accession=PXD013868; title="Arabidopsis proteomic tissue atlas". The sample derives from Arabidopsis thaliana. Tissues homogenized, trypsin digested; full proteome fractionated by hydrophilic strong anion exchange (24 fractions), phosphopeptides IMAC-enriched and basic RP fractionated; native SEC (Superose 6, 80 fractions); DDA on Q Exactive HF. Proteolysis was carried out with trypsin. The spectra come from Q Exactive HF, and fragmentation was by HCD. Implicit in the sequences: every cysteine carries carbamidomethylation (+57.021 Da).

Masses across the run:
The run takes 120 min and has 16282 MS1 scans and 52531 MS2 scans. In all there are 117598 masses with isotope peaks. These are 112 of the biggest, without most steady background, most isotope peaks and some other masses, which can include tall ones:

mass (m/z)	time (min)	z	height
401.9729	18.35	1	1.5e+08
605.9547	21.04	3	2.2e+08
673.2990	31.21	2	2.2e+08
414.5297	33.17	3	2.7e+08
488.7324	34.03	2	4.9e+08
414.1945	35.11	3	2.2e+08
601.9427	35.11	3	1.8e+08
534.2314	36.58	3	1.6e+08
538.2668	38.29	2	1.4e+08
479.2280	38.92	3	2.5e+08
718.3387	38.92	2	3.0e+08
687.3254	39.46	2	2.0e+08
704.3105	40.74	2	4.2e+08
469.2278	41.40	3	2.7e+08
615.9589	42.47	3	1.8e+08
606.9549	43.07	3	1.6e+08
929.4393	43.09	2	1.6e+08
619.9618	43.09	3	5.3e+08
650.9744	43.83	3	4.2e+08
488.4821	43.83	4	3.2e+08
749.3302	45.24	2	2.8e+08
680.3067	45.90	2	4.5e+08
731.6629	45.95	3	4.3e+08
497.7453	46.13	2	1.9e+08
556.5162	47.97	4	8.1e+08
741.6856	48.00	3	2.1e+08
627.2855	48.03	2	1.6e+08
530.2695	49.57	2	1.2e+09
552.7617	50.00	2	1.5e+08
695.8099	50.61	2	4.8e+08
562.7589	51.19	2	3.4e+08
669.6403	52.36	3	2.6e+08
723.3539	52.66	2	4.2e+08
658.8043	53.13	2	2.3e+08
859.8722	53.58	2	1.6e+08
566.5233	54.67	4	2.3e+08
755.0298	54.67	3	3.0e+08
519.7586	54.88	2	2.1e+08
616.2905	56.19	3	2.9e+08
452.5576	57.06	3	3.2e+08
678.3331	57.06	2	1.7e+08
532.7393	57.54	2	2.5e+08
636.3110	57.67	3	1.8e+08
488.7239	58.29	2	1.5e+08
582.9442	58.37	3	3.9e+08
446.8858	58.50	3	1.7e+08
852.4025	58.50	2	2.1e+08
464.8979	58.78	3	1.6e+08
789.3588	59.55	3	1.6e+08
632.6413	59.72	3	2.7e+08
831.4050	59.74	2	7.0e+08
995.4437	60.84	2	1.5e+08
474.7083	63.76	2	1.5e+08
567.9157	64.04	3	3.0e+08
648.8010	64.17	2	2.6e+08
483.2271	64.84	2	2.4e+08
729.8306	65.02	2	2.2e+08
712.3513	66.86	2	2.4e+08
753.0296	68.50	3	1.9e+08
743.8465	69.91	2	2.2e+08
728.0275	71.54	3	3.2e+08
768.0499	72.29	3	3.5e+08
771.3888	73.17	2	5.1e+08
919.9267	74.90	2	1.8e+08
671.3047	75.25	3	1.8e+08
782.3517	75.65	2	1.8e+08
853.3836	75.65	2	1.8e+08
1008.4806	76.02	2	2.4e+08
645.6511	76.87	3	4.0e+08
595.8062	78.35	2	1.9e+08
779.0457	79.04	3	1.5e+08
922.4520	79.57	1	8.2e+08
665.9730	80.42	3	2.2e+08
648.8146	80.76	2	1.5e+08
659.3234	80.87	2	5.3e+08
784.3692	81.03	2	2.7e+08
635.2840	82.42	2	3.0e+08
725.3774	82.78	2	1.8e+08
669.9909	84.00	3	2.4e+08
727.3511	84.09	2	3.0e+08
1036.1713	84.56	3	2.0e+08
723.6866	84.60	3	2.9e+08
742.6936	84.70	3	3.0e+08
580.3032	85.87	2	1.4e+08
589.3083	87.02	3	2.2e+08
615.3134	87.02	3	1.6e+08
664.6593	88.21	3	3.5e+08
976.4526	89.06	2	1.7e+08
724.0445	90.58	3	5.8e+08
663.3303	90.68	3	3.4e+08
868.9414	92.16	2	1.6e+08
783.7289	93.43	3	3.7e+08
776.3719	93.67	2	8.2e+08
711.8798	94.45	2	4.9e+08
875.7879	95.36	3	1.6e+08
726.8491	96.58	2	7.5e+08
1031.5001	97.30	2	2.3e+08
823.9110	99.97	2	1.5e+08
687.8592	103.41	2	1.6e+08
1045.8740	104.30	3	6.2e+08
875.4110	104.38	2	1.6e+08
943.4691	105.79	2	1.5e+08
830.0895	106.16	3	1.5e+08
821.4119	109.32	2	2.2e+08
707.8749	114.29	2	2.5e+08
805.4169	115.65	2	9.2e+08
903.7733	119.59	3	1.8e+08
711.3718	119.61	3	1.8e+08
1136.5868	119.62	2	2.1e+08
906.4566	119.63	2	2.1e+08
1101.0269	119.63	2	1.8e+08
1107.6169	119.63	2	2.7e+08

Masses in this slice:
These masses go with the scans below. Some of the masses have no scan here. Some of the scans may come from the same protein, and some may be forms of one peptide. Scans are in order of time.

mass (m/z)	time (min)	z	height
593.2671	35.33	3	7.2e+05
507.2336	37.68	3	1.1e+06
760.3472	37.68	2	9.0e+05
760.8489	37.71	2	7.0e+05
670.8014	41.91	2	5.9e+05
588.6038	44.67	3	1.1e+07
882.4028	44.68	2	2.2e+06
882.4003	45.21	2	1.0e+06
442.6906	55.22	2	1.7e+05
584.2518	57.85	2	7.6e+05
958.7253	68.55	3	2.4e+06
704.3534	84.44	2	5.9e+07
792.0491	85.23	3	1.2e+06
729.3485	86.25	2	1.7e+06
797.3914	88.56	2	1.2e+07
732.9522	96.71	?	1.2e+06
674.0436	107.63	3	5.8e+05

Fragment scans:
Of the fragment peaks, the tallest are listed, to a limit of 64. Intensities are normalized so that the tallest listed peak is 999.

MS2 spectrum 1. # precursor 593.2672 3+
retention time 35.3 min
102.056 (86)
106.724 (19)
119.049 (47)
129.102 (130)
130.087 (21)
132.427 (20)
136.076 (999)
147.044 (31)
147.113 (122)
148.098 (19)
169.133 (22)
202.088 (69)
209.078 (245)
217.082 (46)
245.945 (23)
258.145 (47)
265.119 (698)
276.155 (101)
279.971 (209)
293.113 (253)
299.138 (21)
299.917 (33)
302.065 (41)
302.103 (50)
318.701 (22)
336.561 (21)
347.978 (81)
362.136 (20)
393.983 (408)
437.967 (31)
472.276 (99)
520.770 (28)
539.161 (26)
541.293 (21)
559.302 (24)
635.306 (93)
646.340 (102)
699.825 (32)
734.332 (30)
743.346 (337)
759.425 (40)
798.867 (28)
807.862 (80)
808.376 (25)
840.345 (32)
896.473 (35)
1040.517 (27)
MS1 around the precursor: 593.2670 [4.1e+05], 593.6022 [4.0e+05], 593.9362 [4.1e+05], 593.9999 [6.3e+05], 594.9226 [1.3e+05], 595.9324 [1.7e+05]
Labelled peaks: 147.113 -> y1 +K, 276.155 -> y2 +E, 472.276 -> y4 +PV, 559.302 -> y5 +S, 646.340 -> y6 +S, 759.425 -> y7 +L, 896.473 -> y8 +H, 520.770 -> y10++ +GS, 635.306 -> y12++ +ND, 699.825 -> y13++ +E, 743.346 -> y14++ +S, 807.862 -> y15++ +E, 293.113 -> b2 +YE, 129.102 -> y1-H2O, 130.087 -> y1-NH3, 258.145 -> y2-H2O, 541.293 -> y5-H2O, 734.332 -> y14-H2O++, 798.867 -> y15-H2O++, 362.136 -> b3-H2O, 265.119 -> a2, 217.082 -> int ES, 102.056 -> immonium E, 136.076 -> immonium Y
Interpretation: YESENDGSHLSSPVEK
Assignment confidence: 99%
Protein: RING/FYVE/PHD zinc finger superfamily protein (At1g68030, F4HVK3)

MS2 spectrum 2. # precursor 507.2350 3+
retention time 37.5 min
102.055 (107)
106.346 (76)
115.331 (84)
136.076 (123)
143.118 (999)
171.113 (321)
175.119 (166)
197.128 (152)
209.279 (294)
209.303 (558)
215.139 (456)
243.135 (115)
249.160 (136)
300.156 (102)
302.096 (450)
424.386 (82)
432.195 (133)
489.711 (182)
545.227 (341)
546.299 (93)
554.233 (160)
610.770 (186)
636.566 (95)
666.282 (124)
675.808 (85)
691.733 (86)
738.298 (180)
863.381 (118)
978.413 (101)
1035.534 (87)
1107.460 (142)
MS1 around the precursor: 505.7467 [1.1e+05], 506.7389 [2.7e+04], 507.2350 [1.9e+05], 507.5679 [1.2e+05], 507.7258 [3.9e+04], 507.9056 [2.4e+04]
Labelled peaks: 175.119 -> y1 +R, 546.299 -> y4 +QKD, 863.381 -> y7 +SDD, 432.195 -> y7++, 978.413 -> y8 +D, 489.711 -> y8++, 1107.460 -> y9 +E, 554.233 -> y9++, 610.770 -> y10++ +I, 171.113 -> b2 +GL, 300.156 -> b3 +E, 545.227 -> y9-H2O++, 666.282 -> y11-H2O++, 143.118 -> a2, 215.139 -> int LE-CO, 243.135 -> int LE, 102.055 -> immonium E
Interpretation: GLEIEDSDDQKDR
Assignment confidence: 99%
Protein: hypothetical protein (At2g15760, A0A654ET63)

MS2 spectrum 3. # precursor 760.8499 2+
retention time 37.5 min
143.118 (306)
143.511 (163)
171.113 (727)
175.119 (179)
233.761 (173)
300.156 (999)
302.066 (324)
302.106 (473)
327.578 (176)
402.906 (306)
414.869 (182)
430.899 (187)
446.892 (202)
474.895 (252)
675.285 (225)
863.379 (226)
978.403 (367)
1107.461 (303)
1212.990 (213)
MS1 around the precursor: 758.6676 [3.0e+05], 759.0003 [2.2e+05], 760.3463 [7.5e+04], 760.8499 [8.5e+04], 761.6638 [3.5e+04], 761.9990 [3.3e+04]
Labelled peaks: 175.119 -> y1 +R, 863.379 -> y7, 978.403 -> y8 +D, 1107.461 -> y9 +E, 675.285 -> y11++ +EI, 171.113 -> b2 +GL, 300.156 -> b3 +E, 143.118 -> a2
Interpretation: GLEIEDSDDQKDR selected as M+1
Assignment confidence: 99%
Protein: hypothetical protein (At2g15760, A0A654ET63)

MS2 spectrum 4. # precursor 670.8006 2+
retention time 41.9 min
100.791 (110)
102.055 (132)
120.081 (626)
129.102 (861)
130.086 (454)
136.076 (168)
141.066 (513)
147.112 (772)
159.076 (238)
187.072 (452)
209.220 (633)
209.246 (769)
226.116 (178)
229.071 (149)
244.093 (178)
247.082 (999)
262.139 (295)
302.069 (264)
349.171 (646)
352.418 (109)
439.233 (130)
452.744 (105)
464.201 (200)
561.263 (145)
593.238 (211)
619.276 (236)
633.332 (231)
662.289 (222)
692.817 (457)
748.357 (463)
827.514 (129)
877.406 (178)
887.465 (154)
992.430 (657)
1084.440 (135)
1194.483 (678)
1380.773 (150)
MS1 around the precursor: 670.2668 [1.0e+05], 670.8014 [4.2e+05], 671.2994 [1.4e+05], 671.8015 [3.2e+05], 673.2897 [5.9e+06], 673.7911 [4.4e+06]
Labelled peaks: 147.112 -> y1 +K, 262.139 -> y2 +D, 349.171 -> y3 +S, 464.201 -> y4 +D, 593.238 -> y5 +E, 633.332 -> b5, 748.357 -> b6 +D, 877.406 -> b7 +E, 992.430 -> b8 +D, 1194.483 -> b10 +SD, 129.102 -> y1-H2O, 130.086 -> y1-NH3, 662.289 -> precursor-NH3++, 102.055 -> immonium E, 120.081 -> immonium F
Interpretation: RSFLEDEDSDK
Assignment confidence: 99%
Protein: OCRE domain-containing protein (C24_LOCUS21622, A0A5S9Y2N8)

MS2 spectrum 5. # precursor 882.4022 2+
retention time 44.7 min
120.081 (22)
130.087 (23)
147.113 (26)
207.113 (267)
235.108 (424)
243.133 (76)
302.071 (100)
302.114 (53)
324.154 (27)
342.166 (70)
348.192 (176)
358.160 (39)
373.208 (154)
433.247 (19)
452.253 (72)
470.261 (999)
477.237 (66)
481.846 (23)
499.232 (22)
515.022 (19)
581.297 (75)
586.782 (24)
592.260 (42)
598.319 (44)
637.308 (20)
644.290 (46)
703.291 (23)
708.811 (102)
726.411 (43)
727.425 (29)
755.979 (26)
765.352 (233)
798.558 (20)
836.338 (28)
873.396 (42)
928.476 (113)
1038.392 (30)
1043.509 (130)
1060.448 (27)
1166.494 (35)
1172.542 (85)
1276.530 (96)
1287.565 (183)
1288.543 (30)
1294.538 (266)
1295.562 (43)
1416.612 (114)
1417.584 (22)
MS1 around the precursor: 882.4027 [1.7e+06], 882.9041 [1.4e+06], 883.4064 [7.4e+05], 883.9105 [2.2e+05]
Labelled peaks: 147.113 -> y1 +K, 373.208 -> y3 +PE, 470.261 -> y4 +P, 598.319 -> y5 +Q, 726.411 -> y6 +K, 928.476 -> y8 +SD, 1043.509 -> y9 +D, 1172.542 -> y10 +E, 586.782 -> y10++, 1287.565 -> y11 +D, 644.290 -> y11++, 1416.612 -> y12 +E, 708.811 -> y12++, 765.352 -> y13++ +L, 235.108 -> b2 +SF, 348.192 -> b3 +L, 477.237 -> b4 +E, 592.260 -> b5 +D, 836.338 -> b7 +ED, 1038.392 -> b9 +SD, 1166.494 -> b10 +K, 1294.538 -> b11 +Q, 130.087 -> y1-NH3, 452.253 -> y4-H2O, 581.297 -> y5-NH3, 703.291 -> b6-H2O, 1276.530 -> b11-H2O, 207.113 -> a2, 873.396 -> precursor-H2O++, 243.133 -> int LE, 324.154 -> int PPE, 358.160 -> int LED, 120.081 -> immonium F
Interpretation: SFLEDEDSDKQPPEK
Assignment confidence: 99%
Protein: OCRE domain-containing protein (C24_LOCUS21622, A0A5S9Y2N8)

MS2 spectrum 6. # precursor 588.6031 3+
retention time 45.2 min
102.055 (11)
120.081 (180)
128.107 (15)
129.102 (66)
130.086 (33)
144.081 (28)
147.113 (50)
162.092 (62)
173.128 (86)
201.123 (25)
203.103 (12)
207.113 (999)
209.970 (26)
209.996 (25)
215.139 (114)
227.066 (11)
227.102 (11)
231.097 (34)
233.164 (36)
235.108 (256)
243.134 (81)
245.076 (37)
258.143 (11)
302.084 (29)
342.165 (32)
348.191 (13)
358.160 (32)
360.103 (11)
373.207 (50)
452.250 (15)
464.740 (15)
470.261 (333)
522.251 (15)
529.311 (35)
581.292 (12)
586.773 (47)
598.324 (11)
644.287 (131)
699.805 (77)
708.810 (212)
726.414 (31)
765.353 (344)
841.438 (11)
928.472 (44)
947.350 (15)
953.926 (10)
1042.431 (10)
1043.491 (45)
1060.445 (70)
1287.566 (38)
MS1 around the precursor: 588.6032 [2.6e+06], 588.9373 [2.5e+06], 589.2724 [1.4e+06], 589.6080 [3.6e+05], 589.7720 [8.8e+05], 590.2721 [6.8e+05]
The same neutral mass as scan 5, at another charge and at about the same time. Shared peaks include that scan's y6, y8, y9, y10++, y11, y11++, y12++ and y13++.
Labelled peaks: 147.113 -> y1 +K, 373.207 -> y3 +PE, 470.261 -> y4 +P, 598.324 -> y5 +Q, 726.414 -> y6 +K, 841.438 -> y7 +D, 928.472 -> y8 +S, 464.740 -> y8++, 1043.491 -> y9 +D, 522.251 -> y9++, 586.773 -> y10++ +E, 1287.566 -> y11 +D, 644.287 -> y11++, 708.810 -> y12++ +E, 765.353 -> y13++ +L, 235.108 -> b2 +SF, 348.191 -> b3 +L, 129.102 -> y1-H2O, 130.086 -> y1-NH3, 258.143 -> y2-H2O, 452.250 -> y4-H2O, 581.292 -> y5-NH3, 699.805 -> y12-H2O++, 207.113 -> a2, 215.139 -> int LE-CO, 227.066 -> int ED-H2O, 227.102 -> int PE, 243.134 -> int LE, 245.076 -> int ED, 358.160 -> int LED, 360.103 -> int DED, 102.055 -> immonium E, 120.081 -> immonium F
Interpretation: SFLEDEDSDKQPPEK
Assignment confidence: 99%
Protein: OCRE domain-containing protein (C24_LOCUS21622, A0A5S9Y2N8)

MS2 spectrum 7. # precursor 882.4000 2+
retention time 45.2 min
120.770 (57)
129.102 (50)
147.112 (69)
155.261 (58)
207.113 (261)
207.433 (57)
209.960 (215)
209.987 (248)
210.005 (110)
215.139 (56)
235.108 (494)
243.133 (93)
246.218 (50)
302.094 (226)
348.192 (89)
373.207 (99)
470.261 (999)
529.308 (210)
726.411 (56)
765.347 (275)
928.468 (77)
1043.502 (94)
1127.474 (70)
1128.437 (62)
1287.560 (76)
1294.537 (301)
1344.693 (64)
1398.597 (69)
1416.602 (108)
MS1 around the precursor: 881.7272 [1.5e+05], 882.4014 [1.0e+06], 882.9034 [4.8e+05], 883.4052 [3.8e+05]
The same neutral mass as scan 6, in a different charge state and at about the same time. Shared peaks include scan 6's y1, y3, y4, y6, y8, y9, y11 and y13++.
Labelled peaks: 147.112 -> y1 +K, 373.207 -> y3 +PE, 470.261 -> y4 +P, 726.411 -> y6 +KQ, 928.468 -> y8 +SD, 1043.502 -> y9 +D, 1287.560 -> y11 +DE, 1416.602 -> y12 +E, 765.347 -> y13++ +L, 235.108 -> b2 +SF, 348.192 -> b3 +L, 1294.537 -> b11, 129.102 -> y1-H2O, 1398.597 -> y12-H2O, 207.113 -> a2, 215.139 -> int LE-CO, 243.133 -> int LE
Interpretation: SFLEDEDSDKQPPEK
Assignment confidence: 99%
Protein: OCRE domain-containing protein (C24_LOCUS21622, A0A5S9Y2N8)

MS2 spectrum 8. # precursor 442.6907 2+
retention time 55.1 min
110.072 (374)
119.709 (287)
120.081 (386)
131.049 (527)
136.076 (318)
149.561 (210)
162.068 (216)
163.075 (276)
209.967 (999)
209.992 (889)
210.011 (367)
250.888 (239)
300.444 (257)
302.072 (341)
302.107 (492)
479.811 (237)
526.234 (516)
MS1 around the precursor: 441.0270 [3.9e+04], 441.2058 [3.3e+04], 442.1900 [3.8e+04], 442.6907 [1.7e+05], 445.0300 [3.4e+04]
Labelled peaks: 526.234 -> y4, 136.076 -> immonium Y
Interpretation: NPM[Oxidation]YMGR
Assignment confidence: 35%
Protein: OCRE domain-containing protein (C24_LOCUS21622, A0A5S9Y2N8), if the peptide is right

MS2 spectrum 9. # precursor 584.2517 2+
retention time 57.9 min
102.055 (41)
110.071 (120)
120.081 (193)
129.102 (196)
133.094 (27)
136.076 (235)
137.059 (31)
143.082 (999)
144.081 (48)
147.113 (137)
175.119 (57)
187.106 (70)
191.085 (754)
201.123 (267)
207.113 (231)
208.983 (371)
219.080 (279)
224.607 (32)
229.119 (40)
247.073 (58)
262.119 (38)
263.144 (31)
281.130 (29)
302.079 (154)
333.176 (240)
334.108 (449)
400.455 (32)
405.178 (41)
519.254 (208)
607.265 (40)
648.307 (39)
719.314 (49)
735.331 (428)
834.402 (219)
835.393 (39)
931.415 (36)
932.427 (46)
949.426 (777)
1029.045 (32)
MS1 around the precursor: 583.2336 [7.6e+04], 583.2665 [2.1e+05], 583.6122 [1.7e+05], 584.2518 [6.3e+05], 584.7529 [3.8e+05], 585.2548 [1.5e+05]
Labelled peaks: 147.113 -> y1 +K, 333.176 -> y3 +GE, 519.254 -> y4 +W, 735.331 -> y6 +SE, 834.402 -> y7 +V, 949.426 -> y8 +D, 219.080 -> b2 +SM, 334.108 -> b3 +D, 129.102 -> y1-H2O, 931.415 -> y8-H2O, 191.085 -> a2, 187.106 -> int VS, 247.073 -> int MD, 102.055 -> immonium E
Interpretation: SMDVSEWGEK
Assignment confidence: 99%
Protein: SNF2 domain-containing protein CLASSY 3 (CLSY3, F4I8S3)

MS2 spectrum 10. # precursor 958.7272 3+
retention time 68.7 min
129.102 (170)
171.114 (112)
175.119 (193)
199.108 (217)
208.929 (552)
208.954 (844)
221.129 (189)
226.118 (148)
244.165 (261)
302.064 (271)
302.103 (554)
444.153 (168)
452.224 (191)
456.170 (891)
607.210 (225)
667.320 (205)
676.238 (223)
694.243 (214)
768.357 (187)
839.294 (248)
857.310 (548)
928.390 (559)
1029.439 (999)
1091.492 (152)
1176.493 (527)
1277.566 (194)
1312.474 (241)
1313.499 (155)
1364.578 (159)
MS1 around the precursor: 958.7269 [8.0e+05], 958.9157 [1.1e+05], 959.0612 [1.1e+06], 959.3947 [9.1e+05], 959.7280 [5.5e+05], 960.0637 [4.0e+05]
Labelled peaks: 175.119 -> y1 +R, 452.224 -> y3 +NY, 667.320 -> y5 +NT, 768.357 -> y6 +T, 928.390 -> y7 +C, 1029.439 -> y8 +T, 1176.493 -> y9 +F, 1277.566 -> y10 +T, 1364.578 -> y11 +S, 444.153 -> b4, 607.210 -> b5 +Y, 694.243 -> b6 +S, 857.310 -> b7 +Y, 1312.474 -> b11, 676.238 -> b6-H2O, 839.294 -> b7-H2O, 171.114 -> int PT-CO, 199.108 -> int PT, 226.118 -> int PQ, 456.170 -> int PQDD
Interpretation: CPDAYSYPQDDPTSTFTCTNTNYR
Assignment confidence: 99%
Protein: Osmotin-like protein OSM34 (OSM34, P50700)

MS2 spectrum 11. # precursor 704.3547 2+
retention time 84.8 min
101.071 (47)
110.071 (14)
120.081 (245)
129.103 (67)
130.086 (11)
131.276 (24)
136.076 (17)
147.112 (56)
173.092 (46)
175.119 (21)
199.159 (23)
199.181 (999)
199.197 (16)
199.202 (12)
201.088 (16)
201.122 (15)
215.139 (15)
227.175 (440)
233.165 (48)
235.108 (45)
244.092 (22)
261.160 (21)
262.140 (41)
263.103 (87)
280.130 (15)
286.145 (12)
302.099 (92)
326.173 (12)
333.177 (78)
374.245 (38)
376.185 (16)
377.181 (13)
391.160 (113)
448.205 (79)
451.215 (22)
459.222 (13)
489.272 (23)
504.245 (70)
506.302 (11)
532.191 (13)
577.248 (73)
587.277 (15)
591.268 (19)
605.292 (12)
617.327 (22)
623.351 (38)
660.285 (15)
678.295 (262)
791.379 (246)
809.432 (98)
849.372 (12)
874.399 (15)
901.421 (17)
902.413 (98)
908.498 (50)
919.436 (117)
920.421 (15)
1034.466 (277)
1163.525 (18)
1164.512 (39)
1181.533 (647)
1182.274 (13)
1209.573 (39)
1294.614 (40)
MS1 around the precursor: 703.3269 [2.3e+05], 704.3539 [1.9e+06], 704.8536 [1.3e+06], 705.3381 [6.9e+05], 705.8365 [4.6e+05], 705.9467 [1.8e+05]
Labelled peaks: 147.112 -> y1 +K, 262.140 -> y2 +D, 333.177 -> y3 +A, 448.205 -> y4 +D, 577.248 -> y5 +E, 678.295 -> y6 +T, 791.379 -> y7 +L, 919.436 -> y8 +Q, 1034.466 -> y9 +D, 1181.533 -> y10 +F, 591.268 -> y10++, 1294.614 -> y11 +I, 227.175 -> b2 +LI, 374.245 -> b3 +F, 489.272 -> b4 +D, 617.327 -> b5 +Q, 129.103 -> y1-H2O, 130.086 -> y1-NH3, 660.285 -> y6-H2O, 901.421 -> y8-H2O, 902.413 -> y8-NH3, 451.215 -> y8-H2O++, 1163.525 -> y10-H2O, 1164.512 -> y10-NH3, 199.181 -> a2, 215.139 -> int LT, 233.165 -> int IF-CO, 235.108 -> int FD-CO, 244.092 -> int DQ, 261.160 -> int IF, 263.103 -> int FD, 302.099 -> int DAD, 376.185 -> int IFD, 391.160 -> int FDQ, 504.245 -> int IFDQ, 101.071 -> immonium Q, 120.081 -> immonium F
Interpretation: LIFDQLTEDADK
Assignment confidence: 99%
Protein: OCRE domain-containing protein (C24_LOCUS21622, A0A5S9Y2N8)

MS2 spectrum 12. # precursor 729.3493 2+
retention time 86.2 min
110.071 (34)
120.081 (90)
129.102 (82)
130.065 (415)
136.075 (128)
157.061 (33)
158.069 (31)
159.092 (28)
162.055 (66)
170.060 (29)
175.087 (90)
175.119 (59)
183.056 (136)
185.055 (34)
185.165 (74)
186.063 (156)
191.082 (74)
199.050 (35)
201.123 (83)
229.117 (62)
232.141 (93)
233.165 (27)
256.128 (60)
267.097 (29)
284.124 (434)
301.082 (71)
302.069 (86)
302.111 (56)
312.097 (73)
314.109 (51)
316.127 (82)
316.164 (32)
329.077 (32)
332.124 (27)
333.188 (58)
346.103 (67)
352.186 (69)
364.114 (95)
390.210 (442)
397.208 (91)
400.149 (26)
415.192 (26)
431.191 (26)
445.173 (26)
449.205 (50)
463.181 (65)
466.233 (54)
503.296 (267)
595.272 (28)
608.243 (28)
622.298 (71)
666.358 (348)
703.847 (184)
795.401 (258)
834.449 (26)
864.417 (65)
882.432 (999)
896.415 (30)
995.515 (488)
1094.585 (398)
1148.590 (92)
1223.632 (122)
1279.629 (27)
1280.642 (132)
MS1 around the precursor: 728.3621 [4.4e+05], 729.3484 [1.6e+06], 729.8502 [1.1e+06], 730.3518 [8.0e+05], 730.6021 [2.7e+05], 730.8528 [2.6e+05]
Labelled peaks: -
Interpretation: no reliable match

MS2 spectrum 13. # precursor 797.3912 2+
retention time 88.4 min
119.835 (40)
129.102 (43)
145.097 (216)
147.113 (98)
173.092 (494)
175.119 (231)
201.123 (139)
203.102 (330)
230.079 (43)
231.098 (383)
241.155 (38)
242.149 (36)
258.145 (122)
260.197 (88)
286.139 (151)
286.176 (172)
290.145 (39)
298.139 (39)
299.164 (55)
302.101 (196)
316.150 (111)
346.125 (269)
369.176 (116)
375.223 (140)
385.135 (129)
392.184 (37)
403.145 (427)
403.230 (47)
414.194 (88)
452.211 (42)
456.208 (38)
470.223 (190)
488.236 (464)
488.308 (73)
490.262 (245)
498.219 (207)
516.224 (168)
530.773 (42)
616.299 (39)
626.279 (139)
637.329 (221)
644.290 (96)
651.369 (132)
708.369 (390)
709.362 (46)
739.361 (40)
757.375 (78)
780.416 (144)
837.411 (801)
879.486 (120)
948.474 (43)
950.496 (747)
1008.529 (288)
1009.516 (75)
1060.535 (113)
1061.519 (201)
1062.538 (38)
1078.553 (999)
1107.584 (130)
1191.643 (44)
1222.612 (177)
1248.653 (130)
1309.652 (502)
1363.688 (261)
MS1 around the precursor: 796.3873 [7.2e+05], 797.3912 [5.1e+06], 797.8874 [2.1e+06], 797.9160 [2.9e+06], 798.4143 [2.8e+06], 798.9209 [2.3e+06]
Labelled peaks: 175.119 -> y1 +R, 290.145 -> y2 +D, 403.230 -> y3 +L, 490.262 -> y4 +S, 637.329 -> y5 +F, 708.369 -> y6 +A, 837.411 -> y7 +E, 950.496 -> y8 +I, 1078.553 -> y9 +Q, 1191.643 -> y10 +I, 1248.653 -> y11 +G, 1363.688 -> y12 +D, 231.098 -> b2 +TE, 346.125 -> b3 +D, 403.145 -> b4 +G, 644.290 -> b6 +IQ, 757.375 -> b7 +I, 1060.535 -> y9-H2O, 1061.519 -> y9-NH3, 530.773 -> y9-H2O++, 385.135 -> b4-H2O, 498.219 -> b5-H2O, 626.279 -> b6-H2O, 739.361 -> b7-H2O, 203.102 -> a2, 201.123 -> int SL, 242.149 -> int IQ, 286.139 -> int DGI, 298.139 -> int SLD-H2O, 302.101 -> int EDG, 316.150 -> int SLD
Interpretation: TEDGIQIEAFSLDR
Assignment confidence: 99%
Protein: OCRE domain-containing protein (C24_LOCUS21622, A0A5S9Y2N8)
Probable second peptide in the scan: TAISDVEVEYIDIK, charge 2, m/z 797.91; its peaks: 147.113 -> y1, 173.092 -> b2, 260.197 -> y2, 286.176 -> b3, 375.223 -> y3, 488.236 -> b5, 488.308 -> y4, 651.369 -> y5, 780.416 -> y6, 879.486 -> y7, 1008.529 -> y8, 1309.652 -> y11

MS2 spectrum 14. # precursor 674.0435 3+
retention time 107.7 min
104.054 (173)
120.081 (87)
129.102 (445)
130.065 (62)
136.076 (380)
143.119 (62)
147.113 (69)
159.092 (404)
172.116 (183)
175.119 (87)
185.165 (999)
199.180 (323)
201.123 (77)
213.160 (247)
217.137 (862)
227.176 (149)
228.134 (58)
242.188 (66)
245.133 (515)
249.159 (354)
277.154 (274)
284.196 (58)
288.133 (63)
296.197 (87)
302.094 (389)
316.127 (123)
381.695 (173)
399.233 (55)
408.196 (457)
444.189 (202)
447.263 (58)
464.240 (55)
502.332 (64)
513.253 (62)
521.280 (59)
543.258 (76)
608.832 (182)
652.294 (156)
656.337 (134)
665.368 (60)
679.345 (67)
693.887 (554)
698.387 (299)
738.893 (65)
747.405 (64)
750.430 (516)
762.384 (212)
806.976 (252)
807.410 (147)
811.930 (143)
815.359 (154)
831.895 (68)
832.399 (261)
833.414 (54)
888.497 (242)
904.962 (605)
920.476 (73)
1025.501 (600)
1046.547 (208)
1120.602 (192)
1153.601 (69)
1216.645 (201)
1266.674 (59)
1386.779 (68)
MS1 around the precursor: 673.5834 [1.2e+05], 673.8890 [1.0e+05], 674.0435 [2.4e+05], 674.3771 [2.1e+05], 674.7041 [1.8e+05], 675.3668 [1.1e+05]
Labelled peaks: 175.119 -> y1 +R, 502.332 -> y4 +ITL, 1046.547 -> y9, 1216.645 -> y11 +GL, 608.832 -> y11++, 665.368 -> y12++ +L, 1386.779 -> y13 +G, 693.887 -> y13++, 750.430 -> y14++ +I, 806.976 -> y15++ +I, 888.497 -> y16++ +Y, 245.133 -> b2 +ML, 408.196 -> b3 +Y, 521.280 -> b4 +I, 217.137 -> a2, 228.134 -> int GLG, 284.196 -> int IIG, 447.263 -> int YIIG, 104.054 -> immonium M, 136.076 -> immonium Y
Interpretation: MLYIIGLGLGDEKDITLR
Assignment confidence: 99%
Protein: Probable diphthine methyl ester synthase (At4g31790, O81769)
Probable second peptide in the scan: LVWEQVLKPLYGMTTDK, charge 3, m/z 674.36; its peaks: 147.113 -> y1, 213.160 -> b2, 652.294 -> y6, 656.337 -> b5, 815.359 -> y7, 1025.501 -> y9, 1153.601 -> y10, 1266.674 -> y11

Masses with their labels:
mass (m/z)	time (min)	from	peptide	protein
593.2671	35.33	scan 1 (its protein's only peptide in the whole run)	YESENDGSHLSSPVEK	RING/FYVE/PHD zinc finger superfamily protein (F4HVK3) (rests on one peptide)
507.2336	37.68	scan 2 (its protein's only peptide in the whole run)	GLEIEDSDDQKDR	hypothetical protein (A0A654ET63) (rests on one peptide)
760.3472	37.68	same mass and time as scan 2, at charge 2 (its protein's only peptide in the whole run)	GLEIEDSDDQKDR	hypothetical protein (A0A654ET63) (rests on one peptide)
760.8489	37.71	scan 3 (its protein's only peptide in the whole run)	GLEIEDSDDQKDR selected as M+1	hypothetical protein (A0A654ET63) (rests on one peptide)
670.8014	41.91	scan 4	RSFLEDEDSDK	OCRE domain-containing protein (A0A5S9Y2N8)
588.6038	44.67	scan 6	SFLEDEDSDKQPPEK	OCRE domain-containing protein (A0A5S9Y2N8)
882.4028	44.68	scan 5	SFLEDEDSDKQPPEK	OCRE domain-containing protein (A0A5S9Y2N8)
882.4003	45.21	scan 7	SFLEDEDSDKQPPEK	OCRE domain-containing protein (A0A5S9Y2N8)
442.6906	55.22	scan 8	NPM[Oxidation]YMGR (only a guess)	OCRE domain-containing protein (A0A5S9Y2N8), if the peptide is right
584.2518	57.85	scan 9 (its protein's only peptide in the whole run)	SMDVSEWGEK	CLSY3 (rests on one peptide)
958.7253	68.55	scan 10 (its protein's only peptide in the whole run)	CPDAYSYPQDDPTSTFTCTNTNYR	OSM34 (rests on one peptide)
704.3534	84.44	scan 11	LIFDQLTEDADK	OCRE domain-containing protein (A0A5S9Y2N8)
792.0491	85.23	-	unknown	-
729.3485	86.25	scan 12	unknown	-
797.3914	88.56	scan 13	TEDGIQIEAFSLDR	OCRE domain-containing protein (A0A5S9Y2N8)
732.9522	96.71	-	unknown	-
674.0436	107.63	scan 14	MLYIIGLGLGDEKDITLR	At4g31790

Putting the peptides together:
- Scans 4, 5, 6, 7, 11 and 13: 4 peptides of OCRE domain-containing protein (C24_LOCUS21622, A0A5S9Y2N8). These scans cover residues 12-27, 94-107 and 213-224 of its 351 residues. Scan 8 may belong here too.